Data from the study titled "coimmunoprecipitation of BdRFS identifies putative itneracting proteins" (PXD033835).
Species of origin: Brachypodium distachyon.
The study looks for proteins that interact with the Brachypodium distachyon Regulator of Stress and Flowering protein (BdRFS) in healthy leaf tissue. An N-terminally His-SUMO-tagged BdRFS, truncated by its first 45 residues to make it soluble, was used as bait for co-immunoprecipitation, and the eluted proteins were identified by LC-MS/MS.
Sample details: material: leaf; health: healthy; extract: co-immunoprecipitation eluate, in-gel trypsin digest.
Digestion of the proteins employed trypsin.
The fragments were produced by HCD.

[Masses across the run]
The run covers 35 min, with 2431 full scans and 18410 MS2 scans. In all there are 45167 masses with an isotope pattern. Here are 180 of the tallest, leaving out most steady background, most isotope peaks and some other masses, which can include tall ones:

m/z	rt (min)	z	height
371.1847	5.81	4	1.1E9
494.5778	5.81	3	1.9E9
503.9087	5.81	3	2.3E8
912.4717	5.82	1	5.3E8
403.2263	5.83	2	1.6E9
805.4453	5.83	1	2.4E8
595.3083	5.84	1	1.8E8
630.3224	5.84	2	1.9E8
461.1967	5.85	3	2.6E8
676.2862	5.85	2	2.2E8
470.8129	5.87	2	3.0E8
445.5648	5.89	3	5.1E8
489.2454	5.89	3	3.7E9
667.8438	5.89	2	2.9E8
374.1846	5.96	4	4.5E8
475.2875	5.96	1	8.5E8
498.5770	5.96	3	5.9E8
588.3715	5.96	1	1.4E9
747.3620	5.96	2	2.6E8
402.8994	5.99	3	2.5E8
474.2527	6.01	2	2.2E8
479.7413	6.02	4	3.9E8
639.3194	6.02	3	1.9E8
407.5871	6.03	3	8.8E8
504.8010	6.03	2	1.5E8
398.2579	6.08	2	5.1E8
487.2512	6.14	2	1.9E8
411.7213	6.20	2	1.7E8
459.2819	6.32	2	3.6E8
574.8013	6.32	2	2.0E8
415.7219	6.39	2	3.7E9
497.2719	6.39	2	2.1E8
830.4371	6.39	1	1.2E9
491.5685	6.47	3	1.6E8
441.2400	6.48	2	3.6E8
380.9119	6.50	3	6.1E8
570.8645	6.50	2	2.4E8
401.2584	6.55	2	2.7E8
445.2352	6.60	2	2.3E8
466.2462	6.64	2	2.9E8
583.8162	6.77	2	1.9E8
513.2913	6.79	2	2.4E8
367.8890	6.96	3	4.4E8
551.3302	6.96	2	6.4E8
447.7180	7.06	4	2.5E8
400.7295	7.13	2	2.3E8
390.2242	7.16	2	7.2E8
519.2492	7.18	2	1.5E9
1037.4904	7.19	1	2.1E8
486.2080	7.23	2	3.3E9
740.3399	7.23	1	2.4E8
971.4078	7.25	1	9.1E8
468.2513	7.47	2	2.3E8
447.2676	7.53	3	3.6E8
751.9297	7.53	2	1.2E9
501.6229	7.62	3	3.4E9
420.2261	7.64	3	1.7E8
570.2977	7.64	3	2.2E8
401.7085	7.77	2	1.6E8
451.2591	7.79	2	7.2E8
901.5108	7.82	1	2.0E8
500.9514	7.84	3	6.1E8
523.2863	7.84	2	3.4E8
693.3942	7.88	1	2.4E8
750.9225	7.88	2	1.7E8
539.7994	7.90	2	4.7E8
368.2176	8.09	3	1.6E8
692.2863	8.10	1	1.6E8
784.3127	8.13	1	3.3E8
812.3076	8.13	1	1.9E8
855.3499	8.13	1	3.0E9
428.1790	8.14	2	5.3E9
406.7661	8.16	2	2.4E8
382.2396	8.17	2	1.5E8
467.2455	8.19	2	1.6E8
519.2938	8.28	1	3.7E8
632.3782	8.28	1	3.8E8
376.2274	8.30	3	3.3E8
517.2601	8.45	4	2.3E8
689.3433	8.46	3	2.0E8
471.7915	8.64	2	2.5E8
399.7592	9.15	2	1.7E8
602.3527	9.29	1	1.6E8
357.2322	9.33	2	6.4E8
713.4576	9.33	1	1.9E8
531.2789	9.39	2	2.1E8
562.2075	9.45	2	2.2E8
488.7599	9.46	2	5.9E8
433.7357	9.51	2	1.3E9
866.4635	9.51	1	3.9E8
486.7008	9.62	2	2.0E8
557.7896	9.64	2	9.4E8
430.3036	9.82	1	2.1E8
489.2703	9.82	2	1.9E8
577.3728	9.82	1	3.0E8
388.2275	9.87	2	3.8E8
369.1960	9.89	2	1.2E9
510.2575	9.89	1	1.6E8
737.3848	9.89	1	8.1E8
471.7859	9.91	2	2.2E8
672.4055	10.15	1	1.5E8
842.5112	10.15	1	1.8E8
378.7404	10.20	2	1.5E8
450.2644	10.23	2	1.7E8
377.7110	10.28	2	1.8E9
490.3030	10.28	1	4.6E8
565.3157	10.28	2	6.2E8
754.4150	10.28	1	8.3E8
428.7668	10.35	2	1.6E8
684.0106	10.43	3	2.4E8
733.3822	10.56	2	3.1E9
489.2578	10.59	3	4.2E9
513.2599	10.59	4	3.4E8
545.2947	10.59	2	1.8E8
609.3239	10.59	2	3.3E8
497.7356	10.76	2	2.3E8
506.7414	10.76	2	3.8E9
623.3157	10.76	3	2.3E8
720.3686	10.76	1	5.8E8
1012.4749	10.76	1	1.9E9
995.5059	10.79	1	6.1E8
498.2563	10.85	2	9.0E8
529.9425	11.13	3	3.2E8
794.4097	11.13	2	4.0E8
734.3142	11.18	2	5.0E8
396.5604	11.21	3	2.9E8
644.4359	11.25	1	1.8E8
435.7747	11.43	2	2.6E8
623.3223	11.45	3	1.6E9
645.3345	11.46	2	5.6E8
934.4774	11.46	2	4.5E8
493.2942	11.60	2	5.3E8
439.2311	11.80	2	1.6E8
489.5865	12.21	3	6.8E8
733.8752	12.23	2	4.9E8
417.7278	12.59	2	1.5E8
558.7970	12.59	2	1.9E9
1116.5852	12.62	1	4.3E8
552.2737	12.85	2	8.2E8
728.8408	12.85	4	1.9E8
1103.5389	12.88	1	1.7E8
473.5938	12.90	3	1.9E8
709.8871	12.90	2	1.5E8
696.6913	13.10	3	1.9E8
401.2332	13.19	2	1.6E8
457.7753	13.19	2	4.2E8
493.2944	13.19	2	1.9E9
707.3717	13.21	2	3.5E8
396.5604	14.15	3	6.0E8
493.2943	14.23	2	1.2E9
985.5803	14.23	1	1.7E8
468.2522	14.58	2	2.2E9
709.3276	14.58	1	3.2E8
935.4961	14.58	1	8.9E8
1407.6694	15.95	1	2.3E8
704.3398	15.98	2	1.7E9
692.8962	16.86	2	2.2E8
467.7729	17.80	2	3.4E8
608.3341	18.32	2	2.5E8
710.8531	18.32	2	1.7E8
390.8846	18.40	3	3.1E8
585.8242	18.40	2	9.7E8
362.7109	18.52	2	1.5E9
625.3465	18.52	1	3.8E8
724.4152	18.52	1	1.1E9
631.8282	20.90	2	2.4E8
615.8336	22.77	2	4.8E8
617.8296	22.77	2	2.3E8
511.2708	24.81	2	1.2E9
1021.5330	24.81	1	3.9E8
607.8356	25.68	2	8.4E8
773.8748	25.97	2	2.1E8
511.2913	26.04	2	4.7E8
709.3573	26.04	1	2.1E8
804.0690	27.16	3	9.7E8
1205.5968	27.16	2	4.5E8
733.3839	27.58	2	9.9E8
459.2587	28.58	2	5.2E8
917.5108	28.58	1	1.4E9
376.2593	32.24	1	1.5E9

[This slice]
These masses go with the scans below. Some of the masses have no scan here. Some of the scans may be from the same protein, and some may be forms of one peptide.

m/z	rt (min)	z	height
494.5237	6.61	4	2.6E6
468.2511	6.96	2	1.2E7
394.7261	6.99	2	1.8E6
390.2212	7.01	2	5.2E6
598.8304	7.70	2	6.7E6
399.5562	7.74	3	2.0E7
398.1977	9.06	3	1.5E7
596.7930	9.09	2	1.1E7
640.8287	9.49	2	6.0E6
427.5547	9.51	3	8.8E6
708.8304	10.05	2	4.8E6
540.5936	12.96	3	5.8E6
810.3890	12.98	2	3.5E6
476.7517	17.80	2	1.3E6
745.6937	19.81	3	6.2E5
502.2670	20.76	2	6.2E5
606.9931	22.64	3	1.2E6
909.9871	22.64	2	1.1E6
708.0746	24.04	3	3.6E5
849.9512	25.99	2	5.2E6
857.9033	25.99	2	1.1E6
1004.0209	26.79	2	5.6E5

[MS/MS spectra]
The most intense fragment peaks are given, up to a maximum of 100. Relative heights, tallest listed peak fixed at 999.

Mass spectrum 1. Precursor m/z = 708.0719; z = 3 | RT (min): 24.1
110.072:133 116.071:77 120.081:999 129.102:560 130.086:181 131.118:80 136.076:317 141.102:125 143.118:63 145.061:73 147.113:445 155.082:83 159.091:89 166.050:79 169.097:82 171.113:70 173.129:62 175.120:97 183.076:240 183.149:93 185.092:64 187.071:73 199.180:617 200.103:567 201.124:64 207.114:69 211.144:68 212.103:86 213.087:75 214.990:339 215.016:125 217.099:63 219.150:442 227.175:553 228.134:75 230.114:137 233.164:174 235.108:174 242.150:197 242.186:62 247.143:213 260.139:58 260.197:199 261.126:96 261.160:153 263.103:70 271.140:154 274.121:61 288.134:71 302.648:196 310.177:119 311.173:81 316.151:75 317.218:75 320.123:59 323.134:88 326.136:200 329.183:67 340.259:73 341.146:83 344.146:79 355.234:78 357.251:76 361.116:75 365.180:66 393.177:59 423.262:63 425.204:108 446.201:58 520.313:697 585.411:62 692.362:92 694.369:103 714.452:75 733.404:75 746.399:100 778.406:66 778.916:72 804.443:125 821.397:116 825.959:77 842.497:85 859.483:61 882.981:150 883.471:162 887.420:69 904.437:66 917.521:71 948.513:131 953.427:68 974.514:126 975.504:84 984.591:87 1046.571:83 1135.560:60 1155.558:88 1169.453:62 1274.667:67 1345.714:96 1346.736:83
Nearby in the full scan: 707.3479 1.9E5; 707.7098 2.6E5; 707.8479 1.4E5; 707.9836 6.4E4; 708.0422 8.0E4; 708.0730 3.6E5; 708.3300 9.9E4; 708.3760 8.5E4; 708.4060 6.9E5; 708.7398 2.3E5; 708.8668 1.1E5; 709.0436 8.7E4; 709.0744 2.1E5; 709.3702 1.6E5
Identified fragments: y1 = 147.113, y2 = 260.197, y3 = 423.262, y4 = 520.313, y6 = 692.362, y7 = 821.397, y14++ = 778.406, y17++ = 948.513, b2 = 227.175, b3 = 340.259, y1-H2O = 129.102, y1-NH3 = 130.086, y2-H2O = 242.186, a2 = 199.180, internal VAG = 228.134, internal LLQ = 355.234, immonium H = 110.072, immonium Y = 136.076
Shortlist:
- LLLQVAGHKDLLEGDPYLK (99%)

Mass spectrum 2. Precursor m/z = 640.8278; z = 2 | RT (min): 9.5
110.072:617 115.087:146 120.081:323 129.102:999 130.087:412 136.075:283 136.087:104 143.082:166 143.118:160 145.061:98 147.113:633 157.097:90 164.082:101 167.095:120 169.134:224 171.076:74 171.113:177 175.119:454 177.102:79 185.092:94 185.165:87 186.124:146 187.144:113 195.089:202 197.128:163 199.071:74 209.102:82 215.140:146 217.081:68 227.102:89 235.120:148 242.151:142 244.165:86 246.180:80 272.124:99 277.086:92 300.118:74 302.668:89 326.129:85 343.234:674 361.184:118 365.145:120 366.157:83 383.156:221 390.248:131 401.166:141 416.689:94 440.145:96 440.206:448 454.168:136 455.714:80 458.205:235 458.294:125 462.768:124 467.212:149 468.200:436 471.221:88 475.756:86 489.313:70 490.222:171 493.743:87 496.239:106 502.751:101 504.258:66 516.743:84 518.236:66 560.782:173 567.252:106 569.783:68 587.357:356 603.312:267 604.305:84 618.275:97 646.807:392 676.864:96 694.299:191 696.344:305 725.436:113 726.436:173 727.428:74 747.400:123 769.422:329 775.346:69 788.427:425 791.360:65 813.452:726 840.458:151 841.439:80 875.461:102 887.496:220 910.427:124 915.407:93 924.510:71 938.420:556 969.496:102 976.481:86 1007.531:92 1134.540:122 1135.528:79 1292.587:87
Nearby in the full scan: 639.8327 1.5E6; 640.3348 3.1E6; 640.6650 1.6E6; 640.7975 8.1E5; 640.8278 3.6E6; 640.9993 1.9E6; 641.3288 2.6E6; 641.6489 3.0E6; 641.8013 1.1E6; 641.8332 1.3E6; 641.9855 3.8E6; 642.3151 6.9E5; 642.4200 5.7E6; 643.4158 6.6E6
Identified fragments: y1 = 147.113, y2 = 246.180, y3 = 343.234, y5 = 587.357, y7 = 813.452, y8++ = 475.756, y9 = 1007.531, y10++ = 569.783, b2 = 143.082, b5 = 468.200, b7 = 694.299, b9 = 938.420, b10++ = 518.236, b11 = 1134.540, y1-H2O = 129.102, y1-NH3 = 130.087, y10-H2O++ = 560.782, a2 = 115.087, a5 = 440.206, a9 = 910.427, internal MGH = 326.129, internal PEPF = 471.221, immonium H = 110.072, immonium F = 120.081
Shortlist:
- AAMGHPEPFPVK (99%)
Looks chimeric with: AVAAEAPTPVAER (2+), giving b2 = 171.113, y1 = 175.119, b3 = 242.151, y7 = 769.422, y8 = 840.458, y9 = 969.496

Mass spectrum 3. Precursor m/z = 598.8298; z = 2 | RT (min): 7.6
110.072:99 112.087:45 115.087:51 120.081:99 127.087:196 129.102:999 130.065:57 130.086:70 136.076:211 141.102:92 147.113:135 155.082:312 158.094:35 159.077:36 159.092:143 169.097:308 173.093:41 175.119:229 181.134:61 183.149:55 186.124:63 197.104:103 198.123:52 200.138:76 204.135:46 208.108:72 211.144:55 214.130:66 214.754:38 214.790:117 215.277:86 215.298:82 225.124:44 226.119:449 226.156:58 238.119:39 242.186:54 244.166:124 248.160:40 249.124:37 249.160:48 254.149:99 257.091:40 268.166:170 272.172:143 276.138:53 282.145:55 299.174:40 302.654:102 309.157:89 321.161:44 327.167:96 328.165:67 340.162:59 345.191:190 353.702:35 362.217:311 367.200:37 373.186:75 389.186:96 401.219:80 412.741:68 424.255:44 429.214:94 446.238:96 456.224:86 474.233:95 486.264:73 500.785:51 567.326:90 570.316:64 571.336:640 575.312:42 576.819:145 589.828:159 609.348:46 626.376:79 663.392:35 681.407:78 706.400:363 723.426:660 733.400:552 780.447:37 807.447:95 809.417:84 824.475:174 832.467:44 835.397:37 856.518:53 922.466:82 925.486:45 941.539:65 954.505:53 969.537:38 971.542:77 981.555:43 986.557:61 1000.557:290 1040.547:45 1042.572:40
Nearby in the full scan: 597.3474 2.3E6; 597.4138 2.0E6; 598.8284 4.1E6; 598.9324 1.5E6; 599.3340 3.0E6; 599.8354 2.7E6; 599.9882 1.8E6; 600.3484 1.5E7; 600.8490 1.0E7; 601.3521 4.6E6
Identified fragments: y1 = 175.119, y2 = 272.172, y5 = 626.376, y6 = 723.426, y6++ = 362.217, y7 = 824.475, y7++ = 412.741, y8 = 971.542, y9 = 1042.572, y10++ = 570.316, b2 = 155.082, b3 = 226.119, b4 = 373.186, b5 = 474.233, b9 = 925.486, y1-NH3 = 158.094, y5-NH3 = 609.348, y6-NH3 = 706.400, y6-NH3++ = 353.702, y7-NH3 = 807.447, b3-H2O = 208.108, b5-H2O = 456.224, a2 = 127.087, a3 = 198.123, a4 = 345.191, a5 = 446.238, precursor-H2O++ = 589.828, immonium R-NH3 = 112.087, immonium F = 120.081
Shortlist:
- GPAFTPPTRPR (99%)

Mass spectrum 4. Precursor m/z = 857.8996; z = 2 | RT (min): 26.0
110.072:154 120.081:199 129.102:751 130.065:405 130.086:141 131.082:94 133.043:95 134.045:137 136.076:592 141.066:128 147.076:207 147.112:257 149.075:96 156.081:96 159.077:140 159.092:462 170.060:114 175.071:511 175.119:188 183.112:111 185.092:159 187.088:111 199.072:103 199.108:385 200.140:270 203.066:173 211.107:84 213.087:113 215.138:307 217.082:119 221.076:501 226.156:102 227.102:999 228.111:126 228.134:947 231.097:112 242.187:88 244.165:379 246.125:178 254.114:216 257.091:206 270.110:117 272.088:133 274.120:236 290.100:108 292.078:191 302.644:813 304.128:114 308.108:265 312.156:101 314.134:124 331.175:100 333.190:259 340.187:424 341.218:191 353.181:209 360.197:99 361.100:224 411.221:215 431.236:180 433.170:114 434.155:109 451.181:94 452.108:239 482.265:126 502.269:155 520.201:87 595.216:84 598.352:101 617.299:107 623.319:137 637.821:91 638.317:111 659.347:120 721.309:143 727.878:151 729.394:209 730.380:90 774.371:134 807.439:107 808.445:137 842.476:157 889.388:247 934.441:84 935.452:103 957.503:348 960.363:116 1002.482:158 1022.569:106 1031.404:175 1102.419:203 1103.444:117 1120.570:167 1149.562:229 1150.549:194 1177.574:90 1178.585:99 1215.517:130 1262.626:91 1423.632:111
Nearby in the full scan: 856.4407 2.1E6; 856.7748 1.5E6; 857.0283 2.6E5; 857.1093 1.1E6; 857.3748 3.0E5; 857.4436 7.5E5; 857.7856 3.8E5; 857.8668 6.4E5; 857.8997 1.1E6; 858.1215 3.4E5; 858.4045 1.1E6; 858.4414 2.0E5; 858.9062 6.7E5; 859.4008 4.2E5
Identified fragments: y1 = 134.045, y2 = 221.076, y3 = 308.108, y6 = 595.216, b2 = 228.134, b3 = 341.218, b5 = 598.352, b6 = 729.394, b7 = 842.476, b8 = 957.503, b9 = 1120.570, b10 = 1177.574, y2-H2O = 203.066, y3-H2O = 290.100, b2-NH3 = 211.107, a2 = 200.140, internal YGTE = 451.181, internal IKEM = 502.269, immonium Y = 136.076, b10 isotope = 1178.585
Shortlist:
- LNIKEMLDYGTESSD (99%)

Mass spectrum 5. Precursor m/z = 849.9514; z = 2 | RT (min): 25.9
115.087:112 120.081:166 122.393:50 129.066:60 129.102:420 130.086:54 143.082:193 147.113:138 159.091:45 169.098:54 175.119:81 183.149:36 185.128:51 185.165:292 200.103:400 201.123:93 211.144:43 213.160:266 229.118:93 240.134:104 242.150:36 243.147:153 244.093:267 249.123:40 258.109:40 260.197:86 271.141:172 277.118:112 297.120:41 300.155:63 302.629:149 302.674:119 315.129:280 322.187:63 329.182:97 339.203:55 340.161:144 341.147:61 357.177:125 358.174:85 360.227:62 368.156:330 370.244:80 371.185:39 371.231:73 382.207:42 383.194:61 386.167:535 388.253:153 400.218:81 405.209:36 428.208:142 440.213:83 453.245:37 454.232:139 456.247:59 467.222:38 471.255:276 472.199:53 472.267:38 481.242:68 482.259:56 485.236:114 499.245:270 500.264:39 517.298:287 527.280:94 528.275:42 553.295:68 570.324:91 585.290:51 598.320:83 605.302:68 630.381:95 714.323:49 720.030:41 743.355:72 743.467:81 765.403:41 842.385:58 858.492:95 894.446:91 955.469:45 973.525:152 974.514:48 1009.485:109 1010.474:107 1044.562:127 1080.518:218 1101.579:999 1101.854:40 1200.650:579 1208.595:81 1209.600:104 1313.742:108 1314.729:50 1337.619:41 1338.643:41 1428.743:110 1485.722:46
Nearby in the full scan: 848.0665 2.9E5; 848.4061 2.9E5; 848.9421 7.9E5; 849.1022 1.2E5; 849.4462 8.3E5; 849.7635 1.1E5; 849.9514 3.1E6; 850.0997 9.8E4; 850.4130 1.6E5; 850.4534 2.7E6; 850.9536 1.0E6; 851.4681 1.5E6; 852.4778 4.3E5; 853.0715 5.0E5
Identified fragments: y1 = 147.113, y2 = 260.197, y3 = 388.253, y4 = 517.298, y5 = 630.381, y6 = 743.467, y7 = 858.492, y8 = 973.525, y9 = 1044.562, y10 = 1101.579, y11 = 1200.650, y12 = 1313.742, y13 = 1428.743, b2 = 143.082, b3 = 200.103, b4 = 271.141, b5 = 386.167, b6 = 499.245, b7 = 598.320, y1-H2O = 129.102, y1-NH3 = 130.086, y3-H2O = 370.244, y3-NH3 = 371.231, b5-H2O = 368.156, b6-H2O = 481.242, a2 = 115.087, a4 = 243.147, a5 = 358.174, a6 = 471.255, a7 = 570.324, internal AG = 129.066, internal IV-CO = 185.165, internal DI-CO = 201.123, internal IV = 213.160, internal DI = 229.118, internal QI = 242.150, internal GAD = 244.093, internal EQ = 258.109, internal ADI = 300.155, internal AGAD = 315.129, internal GADI = 357.177
Shortlist:
- AAGADIVGADDLIEQIK (99%)

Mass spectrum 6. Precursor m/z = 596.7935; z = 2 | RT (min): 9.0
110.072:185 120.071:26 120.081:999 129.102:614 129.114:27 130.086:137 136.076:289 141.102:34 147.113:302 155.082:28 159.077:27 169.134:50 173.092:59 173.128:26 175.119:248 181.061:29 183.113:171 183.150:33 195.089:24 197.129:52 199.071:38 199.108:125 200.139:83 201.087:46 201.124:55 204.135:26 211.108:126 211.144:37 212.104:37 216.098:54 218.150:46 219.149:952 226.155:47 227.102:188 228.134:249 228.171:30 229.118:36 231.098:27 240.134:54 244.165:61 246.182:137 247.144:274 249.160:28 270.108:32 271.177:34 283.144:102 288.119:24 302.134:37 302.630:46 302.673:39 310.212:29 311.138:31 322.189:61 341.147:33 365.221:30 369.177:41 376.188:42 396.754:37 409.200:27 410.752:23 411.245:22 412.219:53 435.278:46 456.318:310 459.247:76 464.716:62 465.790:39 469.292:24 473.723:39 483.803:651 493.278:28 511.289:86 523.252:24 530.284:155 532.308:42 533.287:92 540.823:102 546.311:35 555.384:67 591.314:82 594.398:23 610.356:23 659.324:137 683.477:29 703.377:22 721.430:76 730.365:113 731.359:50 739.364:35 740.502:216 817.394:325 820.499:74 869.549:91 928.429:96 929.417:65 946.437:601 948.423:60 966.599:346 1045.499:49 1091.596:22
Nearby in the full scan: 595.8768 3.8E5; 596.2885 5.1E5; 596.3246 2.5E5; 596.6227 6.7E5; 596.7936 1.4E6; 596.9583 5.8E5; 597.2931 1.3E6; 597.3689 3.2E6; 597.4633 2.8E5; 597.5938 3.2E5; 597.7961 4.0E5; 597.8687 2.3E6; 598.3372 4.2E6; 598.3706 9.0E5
Identified fragments: y1 = 175.119, y2 = 322.189, y3 = 459.247, y4 = 530.284, y5 = 659.324, y6 = 730.365, y7 = 817.394, y7++ = 409.200, y8 = 946.437, y8++ = 473.723, y9 = 1045.499, y9++ = 523.252, b2 = 247.144, b3 = 376.188, y8-H2O = 928.429, y8-NH3 = 929.417, y8-H2O++ = 464.716, a2 = 219.149, internal SA = 159.077, internal AE-CO = 173.092, internal AE = 201.087, internal VE-CO = 201.124, internal VE-H2O = 211.108, internal VE = 229.118, internal ESA-H2O = 270.108, internal ESA = 288.119, immonium H = 110.072, immonium F = 120.081, immonium R = 129.114
Shortlist:
- FVESAEAHFR (99%)

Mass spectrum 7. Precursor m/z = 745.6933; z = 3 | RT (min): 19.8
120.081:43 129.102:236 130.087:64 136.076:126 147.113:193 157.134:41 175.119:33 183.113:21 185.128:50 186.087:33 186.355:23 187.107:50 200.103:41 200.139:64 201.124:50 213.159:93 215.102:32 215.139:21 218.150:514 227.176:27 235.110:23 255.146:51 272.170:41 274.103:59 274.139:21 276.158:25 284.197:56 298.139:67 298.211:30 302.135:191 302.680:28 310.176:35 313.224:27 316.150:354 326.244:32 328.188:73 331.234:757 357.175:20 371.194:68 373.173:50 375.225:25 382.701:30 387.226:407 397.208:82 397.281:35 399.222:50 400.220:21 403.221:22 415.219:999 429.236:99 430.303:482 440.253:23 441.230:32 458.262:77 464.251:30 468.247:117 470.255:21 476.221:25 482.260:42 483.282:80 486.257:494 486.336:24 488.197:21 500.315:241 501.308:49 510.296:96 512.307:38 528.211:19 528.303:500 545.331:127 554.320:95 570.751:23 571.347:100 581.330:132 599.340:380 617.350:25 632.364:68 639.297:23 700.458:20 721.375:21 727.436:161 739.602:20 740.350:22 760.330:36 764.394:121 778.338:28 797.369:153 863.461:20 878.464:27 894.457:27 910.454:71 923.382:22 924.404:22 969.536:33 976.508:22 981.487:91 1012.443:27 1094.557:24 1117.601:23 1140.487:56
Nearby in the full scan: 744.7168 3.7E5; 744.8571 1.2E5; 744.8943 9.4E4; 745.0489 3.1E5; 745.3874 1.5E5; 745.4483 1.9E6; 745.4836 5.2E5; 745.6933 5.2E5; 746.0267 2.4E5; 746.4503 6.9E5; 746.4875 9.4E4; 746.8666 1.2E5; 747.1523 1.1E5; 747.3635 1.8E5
Identified fragments: y1 = 147.113, y2 = 310.176, y5 = 639.297, y6 = 740.350, y7 = 797.369, y8 = 910.454, y9 = 981.487, y10 = 1094.557, y14++ = 764.394, b7 = 778.338, b9 = 1012.443, b10 = 1140.487, b10++ = 570.751, y1-H2O = 129.102, y1-NH3 = 130.087, b7-H2O = 760.330, b8-H2O = 923.382, immonium Y = 136.076
Shortlist:
- EYDKGNAYAQIAIGTDDVYK selected as M+1 (90%)

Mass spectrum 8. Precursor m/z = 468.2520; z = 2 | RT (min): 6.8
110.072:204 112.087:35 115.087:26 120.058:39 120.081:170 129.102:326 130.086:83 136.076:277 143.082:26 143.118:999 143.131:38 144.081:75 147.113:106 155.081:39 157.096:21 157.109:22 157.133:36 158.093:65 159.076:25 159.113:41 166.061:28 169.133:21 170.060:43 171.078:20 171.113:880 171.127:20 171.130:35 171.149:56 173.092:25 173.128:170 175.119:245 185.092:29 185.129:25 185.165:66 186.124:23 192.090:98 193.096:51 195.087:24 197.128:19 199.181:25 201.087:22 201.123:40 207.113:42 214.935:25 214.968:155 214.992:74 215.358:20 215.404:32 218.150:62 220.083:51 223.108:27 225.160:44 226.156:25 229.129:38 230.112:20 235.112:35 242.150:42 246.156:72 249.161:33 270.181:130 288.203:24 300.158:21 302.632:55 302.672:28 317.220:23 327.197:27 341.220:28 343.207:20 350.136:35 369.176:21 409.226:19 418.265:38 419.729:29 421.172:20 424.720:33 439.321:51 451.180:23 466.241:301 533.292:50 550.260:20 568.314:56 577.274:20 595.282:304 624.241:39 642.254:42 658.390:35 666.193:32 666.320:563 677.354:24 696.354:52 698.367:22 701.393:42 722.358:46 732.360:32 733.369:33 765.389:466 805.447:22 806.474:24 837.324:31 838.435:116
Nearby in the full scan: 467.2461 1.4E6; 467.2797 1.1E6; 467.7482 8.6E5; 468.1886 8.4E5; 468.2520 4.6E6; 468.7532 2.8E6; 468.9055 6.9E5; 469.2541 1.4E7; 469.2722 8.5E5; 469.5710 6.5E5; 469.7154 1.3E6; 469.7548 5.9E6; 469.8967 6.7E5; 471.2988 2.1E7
Identified fragments: y1 = 175.119, y2 = 246.156, y4 = 466.241, y5 = 595.282, y6 = 666.320, y7 = 765.389, b2 = 171.113, b3 = 270.181, b4 = 341.220, y1-H2O = 157.109, y1-NH3 = 158.093, y2-NH3 = 229.129, y5-H2O = 577.274, a2 = 143.118, internal AE-CO = 173.092, internal AE = 201.087, internal VAE = 300.158, internal EGY = 350.136, internal AEGY = 421.172, immonium R-NH3 = 112.087, immonium Y = 136.076
Shortlist:
- AVVAEGYAR (99%)

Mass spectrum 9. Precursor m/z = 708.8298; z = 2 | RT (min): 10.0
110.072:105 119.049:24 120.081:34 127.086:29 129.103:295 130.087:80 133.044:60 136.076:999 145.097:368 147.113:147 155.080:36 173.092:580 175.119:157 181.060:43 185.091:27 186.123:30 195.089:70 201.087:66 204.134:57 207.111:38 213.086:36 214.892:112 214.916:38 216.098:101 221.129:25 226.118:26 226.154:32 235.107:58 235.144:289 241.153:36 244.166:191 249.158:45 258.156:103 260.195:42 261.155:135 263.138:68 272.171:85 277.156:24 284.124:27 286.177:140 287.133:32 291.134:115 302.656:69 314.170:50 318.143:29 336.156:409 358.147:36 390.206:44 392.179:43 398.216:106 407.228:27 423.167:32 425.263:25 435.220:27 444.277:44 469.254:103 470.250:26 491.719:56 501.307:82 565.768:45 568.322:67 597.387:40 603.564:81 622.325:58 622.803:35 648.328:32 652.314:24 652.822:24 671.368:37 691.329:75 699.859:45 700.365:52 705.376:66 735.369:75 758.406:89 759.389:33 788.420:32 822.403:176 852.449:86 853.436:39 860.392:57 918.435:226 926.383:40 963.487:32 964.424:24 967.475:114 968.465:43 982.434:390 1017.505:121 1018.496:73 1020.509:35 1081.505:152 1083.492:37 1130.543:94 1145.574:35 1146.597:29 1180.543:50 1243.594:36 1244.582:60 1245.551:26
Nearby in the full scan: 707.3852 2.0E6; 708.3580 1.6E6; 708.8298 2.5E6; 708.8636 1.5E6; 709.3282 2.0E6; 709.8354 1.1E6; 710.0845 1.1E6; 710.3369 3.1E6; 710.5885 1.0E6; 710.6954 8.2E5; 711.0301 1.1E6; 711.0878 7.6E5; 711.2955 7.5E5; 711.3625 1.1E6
Identified fragments: y1 = 147.113, y2 = 260.195, y4 = 444.277, y5 = 501.307, y6 = 648.328, y7 = 735.369, y8 = 822.403, y9 = 982.434, y9++ = 491.719, y10 = 1081.505, y11 = 1244.582, b2 = 173.092, b3 = 336.156, b4 = 435.220, y1-H2O = 129.103, y1-NH3 = 130.087, y7-CH4SO = 671.368, y8-CH4SO = 758.406, y9-CH4SO = 918.435, y9-H2O = 964.424, y10-CH4SO = 1017.505, b2-H2O = 155.080, b3-H2O = 318.143, a2 = 145.097, a4 = 407.228, internal PS = 185.091, internal AY-CO = 207.111, internal AY = 235.107, internal YV-CO = 235.144, internal YV = 263.138, internal YVC(cam) = 423.167, immonium C(cam) = 133.044, immonium Y = 136.076
Shortlist:
- TAYVC(cam)SSM(ox)GPSIK (99%)

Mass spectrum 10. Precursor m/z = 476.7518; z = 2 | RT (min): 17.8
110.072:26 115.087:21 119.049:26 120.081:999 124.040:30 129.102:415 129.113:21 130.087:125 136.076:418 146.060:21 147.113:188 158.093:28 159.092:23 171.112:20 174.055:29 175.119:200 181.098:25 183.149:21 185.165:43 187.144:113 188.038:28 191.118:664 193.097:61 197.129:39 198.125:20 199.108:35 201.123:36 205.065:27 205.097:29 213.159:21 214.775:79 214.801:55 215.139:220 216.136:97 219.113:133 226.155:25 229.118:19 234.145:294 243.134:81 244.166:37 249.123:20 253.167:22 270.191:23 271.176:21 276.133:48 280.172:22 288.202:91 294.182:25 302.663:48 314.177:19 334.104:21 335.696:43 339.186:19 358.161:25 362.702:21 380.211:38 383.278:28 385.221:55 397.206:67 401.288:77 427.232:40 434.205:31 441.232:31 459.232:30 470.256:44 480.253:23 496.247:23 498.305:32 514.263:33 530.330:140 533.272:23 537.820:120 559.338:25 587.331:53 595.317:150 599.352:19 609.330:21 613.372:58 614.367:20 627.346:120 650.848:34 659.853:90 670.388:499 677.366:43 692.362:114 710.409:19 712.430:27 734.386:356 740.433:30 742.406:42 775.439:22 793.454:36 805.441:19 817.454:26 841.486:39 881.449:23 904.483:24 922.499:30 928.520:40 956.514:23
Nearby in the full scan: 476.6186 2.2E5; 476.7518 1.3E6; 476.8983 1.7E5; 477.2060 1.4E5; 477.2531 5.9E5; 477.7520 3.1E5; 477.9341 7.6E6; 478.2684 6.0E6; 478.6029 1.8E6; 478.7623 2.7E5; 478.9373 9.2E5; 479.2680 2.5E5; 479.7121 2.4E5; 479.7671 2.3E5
Identified fragments: y1 = 175.119, y2 = 288.202, y3 = 401.288, y4 = 530.330, y5 = 677.366, y5++ = 339.186, y6 = 734.386, y7 = 881.449, y7++ = 441.232, b2 = 219.113, b3 = 276.133, y1-NH3 = 158.093, y2-H2O = 270.191, y2-NH3 = 271.176, y3-H2O = 383.278, y6-CH4SO = 670.388, y7-CH4SO = 817.454, a2 = 191.118, internal GM(ox)E = 334.104, immonium F = 120.081, immonium R = 129.113
Shortlist:
- AFGM(ox)ELLR (99%)

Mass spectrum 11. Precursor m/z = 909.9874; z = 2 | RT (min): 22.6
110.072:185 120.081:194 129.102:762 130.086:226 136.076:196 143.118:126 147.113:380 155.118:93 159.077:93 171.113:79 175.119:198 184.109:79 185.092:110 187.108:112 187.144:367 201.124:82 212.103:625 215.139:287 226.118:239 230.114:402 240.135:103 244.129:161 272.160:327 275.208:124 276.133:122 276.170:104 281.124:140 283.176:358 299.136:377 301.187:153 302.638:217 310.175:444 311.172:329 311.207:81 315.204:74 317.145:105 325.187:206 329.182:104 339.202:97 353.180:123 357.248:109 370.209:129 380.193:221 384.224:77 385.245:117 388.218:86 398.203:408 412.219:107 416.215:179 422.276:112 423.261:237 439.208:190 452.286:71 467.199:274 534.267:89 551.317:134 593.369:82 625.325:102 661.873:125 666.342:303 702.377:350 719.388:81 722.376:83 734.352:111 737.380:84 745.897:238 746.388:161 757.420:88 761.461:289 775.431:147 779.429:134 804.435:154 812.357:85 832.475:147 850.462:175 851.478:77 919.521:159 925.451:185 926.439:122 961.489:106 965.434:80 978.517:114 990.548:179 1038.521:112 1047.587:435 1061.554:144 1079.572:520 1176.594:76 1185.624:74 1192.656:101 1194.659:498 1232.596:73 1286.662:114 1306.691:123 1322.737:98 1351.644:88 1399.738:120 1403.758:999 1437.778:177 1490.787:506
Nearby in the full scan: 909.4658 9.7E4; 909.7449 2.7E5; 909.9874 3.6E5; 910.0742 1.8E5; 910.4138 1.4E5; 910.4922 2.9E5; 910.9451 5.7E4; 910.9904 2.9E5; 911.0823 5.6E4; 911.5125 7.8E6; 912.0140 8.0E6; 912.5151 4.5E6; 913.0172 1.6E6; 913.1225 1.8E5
Identified fragments: y1 = 147.113, y2 = 275.208, y3 = 422.276, y4 = 551.317, y5 = 666.342, y6 = 779.429, y7 = 850.462, y8 = 978.517, y9 = 1079.572, y10 = 1192.656, y11 = 1306.691, y12 = 1403.758, y12++ = 702.377, y13 = 1490.787, y13++ = 745.897, b3 = 230.114, b4 = 329.182, b5 = 416.215, y1-H2O = 129.102, y1-NH3 = 130.086, y8-NH3 = 961.489, y9-H2O = 1061.554, y13-NH3++ = 737.380, b3-H2O = 212.103, b4-H2O = 311.172, b5-H2O = 398.203, b8-H2O = 722.376, a4 = 301.187, a5 = 388.218, internal SPN-H2O = 281.124, internal SPN = 299.136, internal PNI = 325.187, internal SPNI = 412.219, immonium F = 120.081
Shortlist:
- AGTVSPNITQAIDEFKK (99%)

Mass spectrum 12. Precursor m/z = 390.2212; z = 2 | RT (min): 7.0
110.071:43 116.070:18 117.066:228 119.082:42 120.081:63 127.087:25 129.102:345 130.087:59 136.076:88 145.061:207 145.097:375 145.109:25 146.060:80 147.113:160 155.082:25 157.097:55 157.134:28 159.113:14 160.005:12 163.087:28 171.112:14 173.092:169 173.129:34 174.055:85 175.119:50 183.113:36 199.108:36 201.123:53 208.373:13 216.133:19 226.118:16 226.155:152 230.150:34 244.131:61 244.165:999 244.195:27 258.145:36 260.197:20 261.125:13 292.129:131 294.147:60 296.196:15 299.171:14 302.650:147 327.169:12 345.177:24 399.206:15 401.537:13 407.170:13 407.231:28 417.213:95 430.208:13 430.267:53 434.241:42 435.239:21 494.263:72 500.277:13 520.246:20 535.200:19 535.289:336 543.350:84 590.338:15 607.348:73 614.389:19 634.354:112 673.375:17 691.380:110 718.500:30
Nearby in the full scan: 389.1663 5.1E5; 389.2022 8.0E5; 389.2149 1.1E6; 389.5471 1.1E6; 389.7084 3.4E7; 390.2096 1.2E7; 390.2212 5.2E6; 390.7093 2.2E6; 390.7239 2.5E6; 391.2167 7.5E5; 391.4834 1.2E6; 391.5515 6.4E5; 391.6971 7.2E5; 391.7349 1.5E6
Identified fragments: y1 = 147.113, y2 = 294.147, y3 = 407.231, y4 = 494.263, y5 = 607.348, b2 = 173.092, y1-H2O = 129.102, y1-NH3 = 130.087, y2-CH4SO = 230.150, y4-CH4SO = 430.267, y5-CH4SO = 543.350, y6-CH4SO = 614.389, b2-H2O = 155.082, a2 = 145.097
Shortlist:
- TALSLM(ox)K (90%)

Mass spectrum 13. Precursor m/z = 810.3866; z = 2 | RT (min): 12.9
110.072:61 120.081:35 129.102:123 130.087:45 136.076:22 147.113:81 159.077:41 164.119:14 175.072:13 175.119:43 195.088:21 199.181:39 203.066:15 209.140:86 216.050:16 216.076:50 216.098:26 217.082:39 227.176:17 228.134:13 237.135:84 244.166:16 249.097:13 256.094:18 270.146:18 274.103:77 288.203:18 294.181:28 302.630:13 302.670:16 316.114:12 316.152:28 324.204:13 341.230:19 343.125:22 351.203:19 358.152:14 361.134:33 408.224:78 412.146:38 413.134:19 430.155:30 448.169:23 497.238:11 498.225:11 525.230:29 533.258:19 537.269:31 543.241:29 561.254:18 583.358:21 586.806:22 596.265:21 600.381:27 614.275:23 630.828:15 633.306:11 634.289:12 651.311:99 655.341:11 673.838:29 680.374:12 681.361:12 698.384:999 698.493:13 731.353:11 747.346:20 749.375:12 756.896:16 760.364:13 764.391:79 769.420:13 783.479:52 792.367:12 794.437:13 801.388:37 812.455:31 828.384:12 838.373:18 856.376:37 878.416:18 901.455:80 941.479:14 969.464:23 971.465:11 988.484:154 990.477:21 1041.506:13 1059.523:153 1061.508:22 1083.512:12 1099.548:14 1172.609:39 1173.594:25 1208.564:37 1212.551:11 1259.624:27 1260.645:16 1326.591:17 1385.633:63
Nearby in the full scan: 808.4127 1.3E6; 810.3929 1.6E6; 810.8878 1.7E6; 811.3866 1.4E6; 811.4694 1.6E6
Identified fragments: y1 = 147.113, y2 = 294.181, y3 = 351.203, y4 = 408.224, y5 = 537.269, y6 = 651.311, y7 = 764.391, y8 = 901.455, y9 = 988.484, y10 = 1059.523, y11 = 1172.609, y11++ = 586.806, y13++ = 673.838, y14++ = 731.353, b2 = 159.077, b3 = 274.103, b4 = 361.134, b5 = 448.169, b6 = 561.254, b9 = 856.376, b10 = 969.464, b11 = 1083.512, b12 = 1212.551, b14 = 1326.591, y1-H2O = 129.102, y1-NH3 = 130.087, y6-H2O = 633.306, y6-NH3 = 634.289, y9-NH3 = 971.465, y10-H2O = 1041.506, b3-H2O = 256.094, b4-H2O = 343.125, b5-H2O = 430.155, b6-H2O = 543.241, b7-H2O = 614.275, b9-H2O = 838.373, b11-H2O++ = 533.258, a9 = 828.384, precursor-H2O++ = 801.388, immonium H = 110.072, immonium F = 120.081
Shortlist:
- TGDSSLASHINEGGFK (99%)

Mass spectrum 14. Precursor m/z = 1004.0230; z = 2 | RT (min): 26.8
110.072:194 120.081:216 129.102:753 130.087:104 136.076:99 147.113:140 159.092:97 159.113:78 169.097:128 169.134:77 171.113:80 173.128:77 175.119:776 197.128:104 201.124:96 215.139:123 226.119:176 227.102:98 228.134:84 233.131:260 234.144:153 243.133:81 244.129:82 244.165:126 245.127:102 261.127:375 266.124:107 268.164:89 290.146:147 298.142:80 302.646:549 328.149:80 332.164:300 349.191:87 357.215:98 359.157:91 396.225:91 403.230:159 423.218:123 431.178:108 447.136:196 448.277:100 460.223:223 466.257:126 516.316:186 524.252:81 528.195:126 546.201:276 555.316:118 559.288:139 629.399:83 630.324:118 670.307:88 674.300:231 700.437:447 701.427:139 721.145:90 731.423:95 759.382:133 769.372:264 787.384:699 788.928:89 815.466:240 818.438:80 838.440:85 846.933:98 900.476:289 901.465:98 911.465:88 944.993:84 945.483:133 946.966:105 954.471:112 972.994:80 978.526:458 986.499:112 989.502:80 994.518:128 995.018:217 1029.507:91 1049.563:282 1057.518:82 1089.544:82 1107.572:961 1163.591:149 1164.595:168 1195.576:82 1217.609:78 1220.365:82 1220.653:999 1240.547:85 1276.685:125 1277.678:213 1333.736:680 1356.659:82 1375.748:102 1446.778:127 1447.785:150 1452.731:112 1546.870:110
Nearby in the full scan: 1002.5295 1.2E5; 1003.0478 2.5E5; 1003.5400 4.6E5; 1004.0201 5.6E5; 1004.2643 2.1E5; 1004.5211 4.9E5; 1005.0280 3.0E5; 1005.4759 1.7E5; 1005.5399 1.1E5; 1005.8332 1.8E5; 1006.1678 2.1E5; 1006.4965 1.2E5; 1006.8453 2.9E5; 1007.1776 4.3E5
Identified fragments: y1 = 175.119, y2 = 290.146, y3 = 403.230, y4 = 516.316, y5 = 629.399, y6 = 700.437, y7 = 815.466, y8 = 978.526, y9 = 1107.572, y10 = 1220.653, y11 = 1333.736, y12++ = 731.423, y13++ = 788.928, b4 = 431.178, b5 = 546.201, b6 = 674.300, b7 = 787.384, b8 = 900.476, b9 = 1029.507, y16-H2O++ = 945.483, b2-H2O = 169.097, b3-H2O = 298.142, b5-H2O = 528.195, b7-H2O = 769.372, a2 = 159.113, precursor-H2O++ = 995.018, internal IE-CO = 215.139, internal IE = 243.133, internal DK = 244.129, internal DKL = 357.215, internal DDK = 359.157, internal SEDD = 447.136, immonium Y = 136.076
Shortlist:
- VSEDDKLIEYDALLLDR (99%)

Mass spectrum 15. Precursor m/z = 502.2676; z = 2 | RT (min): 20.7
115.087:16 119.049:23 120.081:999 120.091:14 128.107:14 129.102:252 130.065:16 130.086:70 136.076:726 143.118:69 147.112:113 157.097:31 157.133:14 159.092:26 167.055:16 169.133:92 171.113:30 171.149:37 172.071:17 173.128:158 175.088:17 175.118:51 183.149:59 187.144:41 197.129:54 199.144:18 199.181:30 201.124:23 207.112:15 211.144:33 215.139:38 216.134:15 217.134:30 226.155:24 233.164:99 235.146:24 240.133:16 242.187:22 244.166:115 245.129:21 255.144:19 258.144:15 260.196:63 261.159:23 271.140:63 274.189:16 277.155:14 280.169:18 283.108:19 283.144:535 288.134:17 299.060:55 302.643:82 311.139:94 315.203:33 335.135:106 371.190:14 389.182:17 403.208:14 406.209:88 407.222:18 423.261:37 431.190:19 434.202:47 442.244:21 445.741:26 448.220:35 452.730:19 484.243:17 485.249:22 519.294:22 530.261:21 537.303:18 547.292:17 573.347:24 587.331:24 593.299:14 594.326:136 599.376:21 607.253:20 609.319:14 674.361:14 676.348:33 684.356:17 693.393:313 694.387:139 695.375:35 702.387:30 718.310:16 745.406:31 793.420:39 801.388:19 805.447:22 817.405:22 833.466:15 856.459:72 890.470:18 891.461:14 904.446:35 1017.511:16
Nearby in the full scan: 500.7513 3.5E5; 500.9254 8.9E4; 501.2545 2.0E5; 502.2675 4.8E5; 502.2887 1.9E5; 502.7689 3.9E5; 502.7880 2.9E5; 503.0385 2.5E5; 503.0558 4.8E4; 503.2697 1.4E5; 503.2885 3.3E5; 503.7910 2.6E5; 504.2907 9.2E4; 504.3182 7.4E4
Identified fragments: y1 = 147.112, y2 = 260.196, y3 = 423.261, y4 = 537.303, y5 = 594.326, y6 = 693.393, y7 = 856.459, b2 = 311.139, y1-H2O = 129.102, y1-NH3 = 130.086, y2-H2O = 242.187, y4-H2O = 519.294, a2 = 283.144, internal VG = 157.097, internal GN = 172.071, internal VGN = 271.140, internal YL = 277.155, internal GNY = 335.135, internal YVGN = 434.202, internal GNYL = 448.220, immonium F = 120.081, immonium Y = 136.076
Shortlist:
- FYVGNYLK (99%)

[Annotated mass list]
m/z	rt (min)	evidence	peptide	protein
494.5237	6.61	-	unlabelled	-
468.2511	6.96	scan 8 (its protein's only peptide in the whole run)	AVVAEGYAR	3-isopropylmalate dehydratase (I1IC68) (rests on one peptide)
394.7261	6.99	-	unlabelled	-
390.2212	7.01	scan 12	TALSLM(ox)K	Ribosomal protein (I1HJY8)
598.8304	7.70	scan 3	GPAFTPPTRPR	Ribosomal protein (I1HJY8)
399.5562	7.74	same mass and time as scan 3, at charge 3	GPAFTPPTRPR	Ribosomal protein (I1HJY8)
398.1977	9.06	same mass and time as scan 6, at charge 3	FVESAEAHFR	Ribosomal protein (I1HJY8)
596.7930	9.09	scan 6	FVESAEAHFR	Ribosomal protein (I1HJY8)
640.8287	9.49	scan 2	AAMGHPEPFPVK	non-reducing end alpha-L-arabinofuranosidase (I1INQ8)
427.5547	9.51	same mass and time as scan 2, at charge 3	AAMGHPEPFPVK	non-reducing end alpha-L-arabinofuranosidase (I1INQ8)
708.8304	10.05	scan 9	TAYVC(cam)SSM(ox)GPSIK	Ribosomal protein (I1HJY8)
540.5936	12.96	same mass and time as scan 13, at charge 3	TGDSSLASHINEGGFK	ABC transporter domain-containing protein (I1H5U6)
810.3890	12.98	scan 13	TGDSSLASHINEGGFK	ABC transporter domain-containing protein (I1H5U6)
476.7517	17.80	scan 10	AFGM(ox)ELLR	lactoylglutathione lyase (I1HKT1)
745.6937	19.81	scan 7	EYDKGNAYAQIAIGTDDVYK selected as M+1	lactoylglutathione lyase (I1HKT1)
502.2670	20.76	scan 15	FYVGNYLK	non-reducing end alpha-L-arabinofuranosidase (I1INQ8)
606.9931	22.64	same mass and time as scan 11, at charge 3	AGTVSPNITQAIDEFKK	Ribosomal protein (I1HJY8)
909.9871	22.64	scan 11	AGTVSPNITQAIDEFKK	Ribosomal protein (I1HJY8)
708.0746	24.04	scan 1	LLLQVAGHKDLLEGDPYLK	phosphoenolpyruvate carboxylase (I1IPB7)
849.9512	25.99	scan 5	AAGADIVGADDLIEQIK	Ribosomal protein (I1HJY8)
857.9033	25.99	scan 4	LNIKEMLDYGTESSD	Ribosomal protein (I1HJY8)
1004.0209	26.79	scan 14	VSEDDKLIEYDALLLDR	phosphoenolpyruvate carboxylase (I1IPB7)

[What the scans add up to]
- Scans 1 and 14: 2 peptides of phosphoenolpyruvate carboxylase (LOC100845336, I1IPB7). These scans cover residues 27-43 and 867-885 of its 968 residues.
- Scans 2 and 15: 2 peptides of non-reducing end alpha-L-arabinofuranosidase (LOC100837928, I1INQ8). These scans cover residues 362-373 and 386-393 of its 658 residues.
- Scans 3, 4, 5, 6, 9, 11 and 12: 7 peptides of Ribosomal protein (LOC100842737, I1HJY8). These scans cover residues 92-102, 137-143, 150-159, 201-217, 254-270 and 323-350 of its 350 residues.
- Scans 7 and 10: 2 peptides of lactoylglutathione lyase (LOC100839089, I1HKT1). These scans cover residues 236-243 and 278-297 of its 348 residues.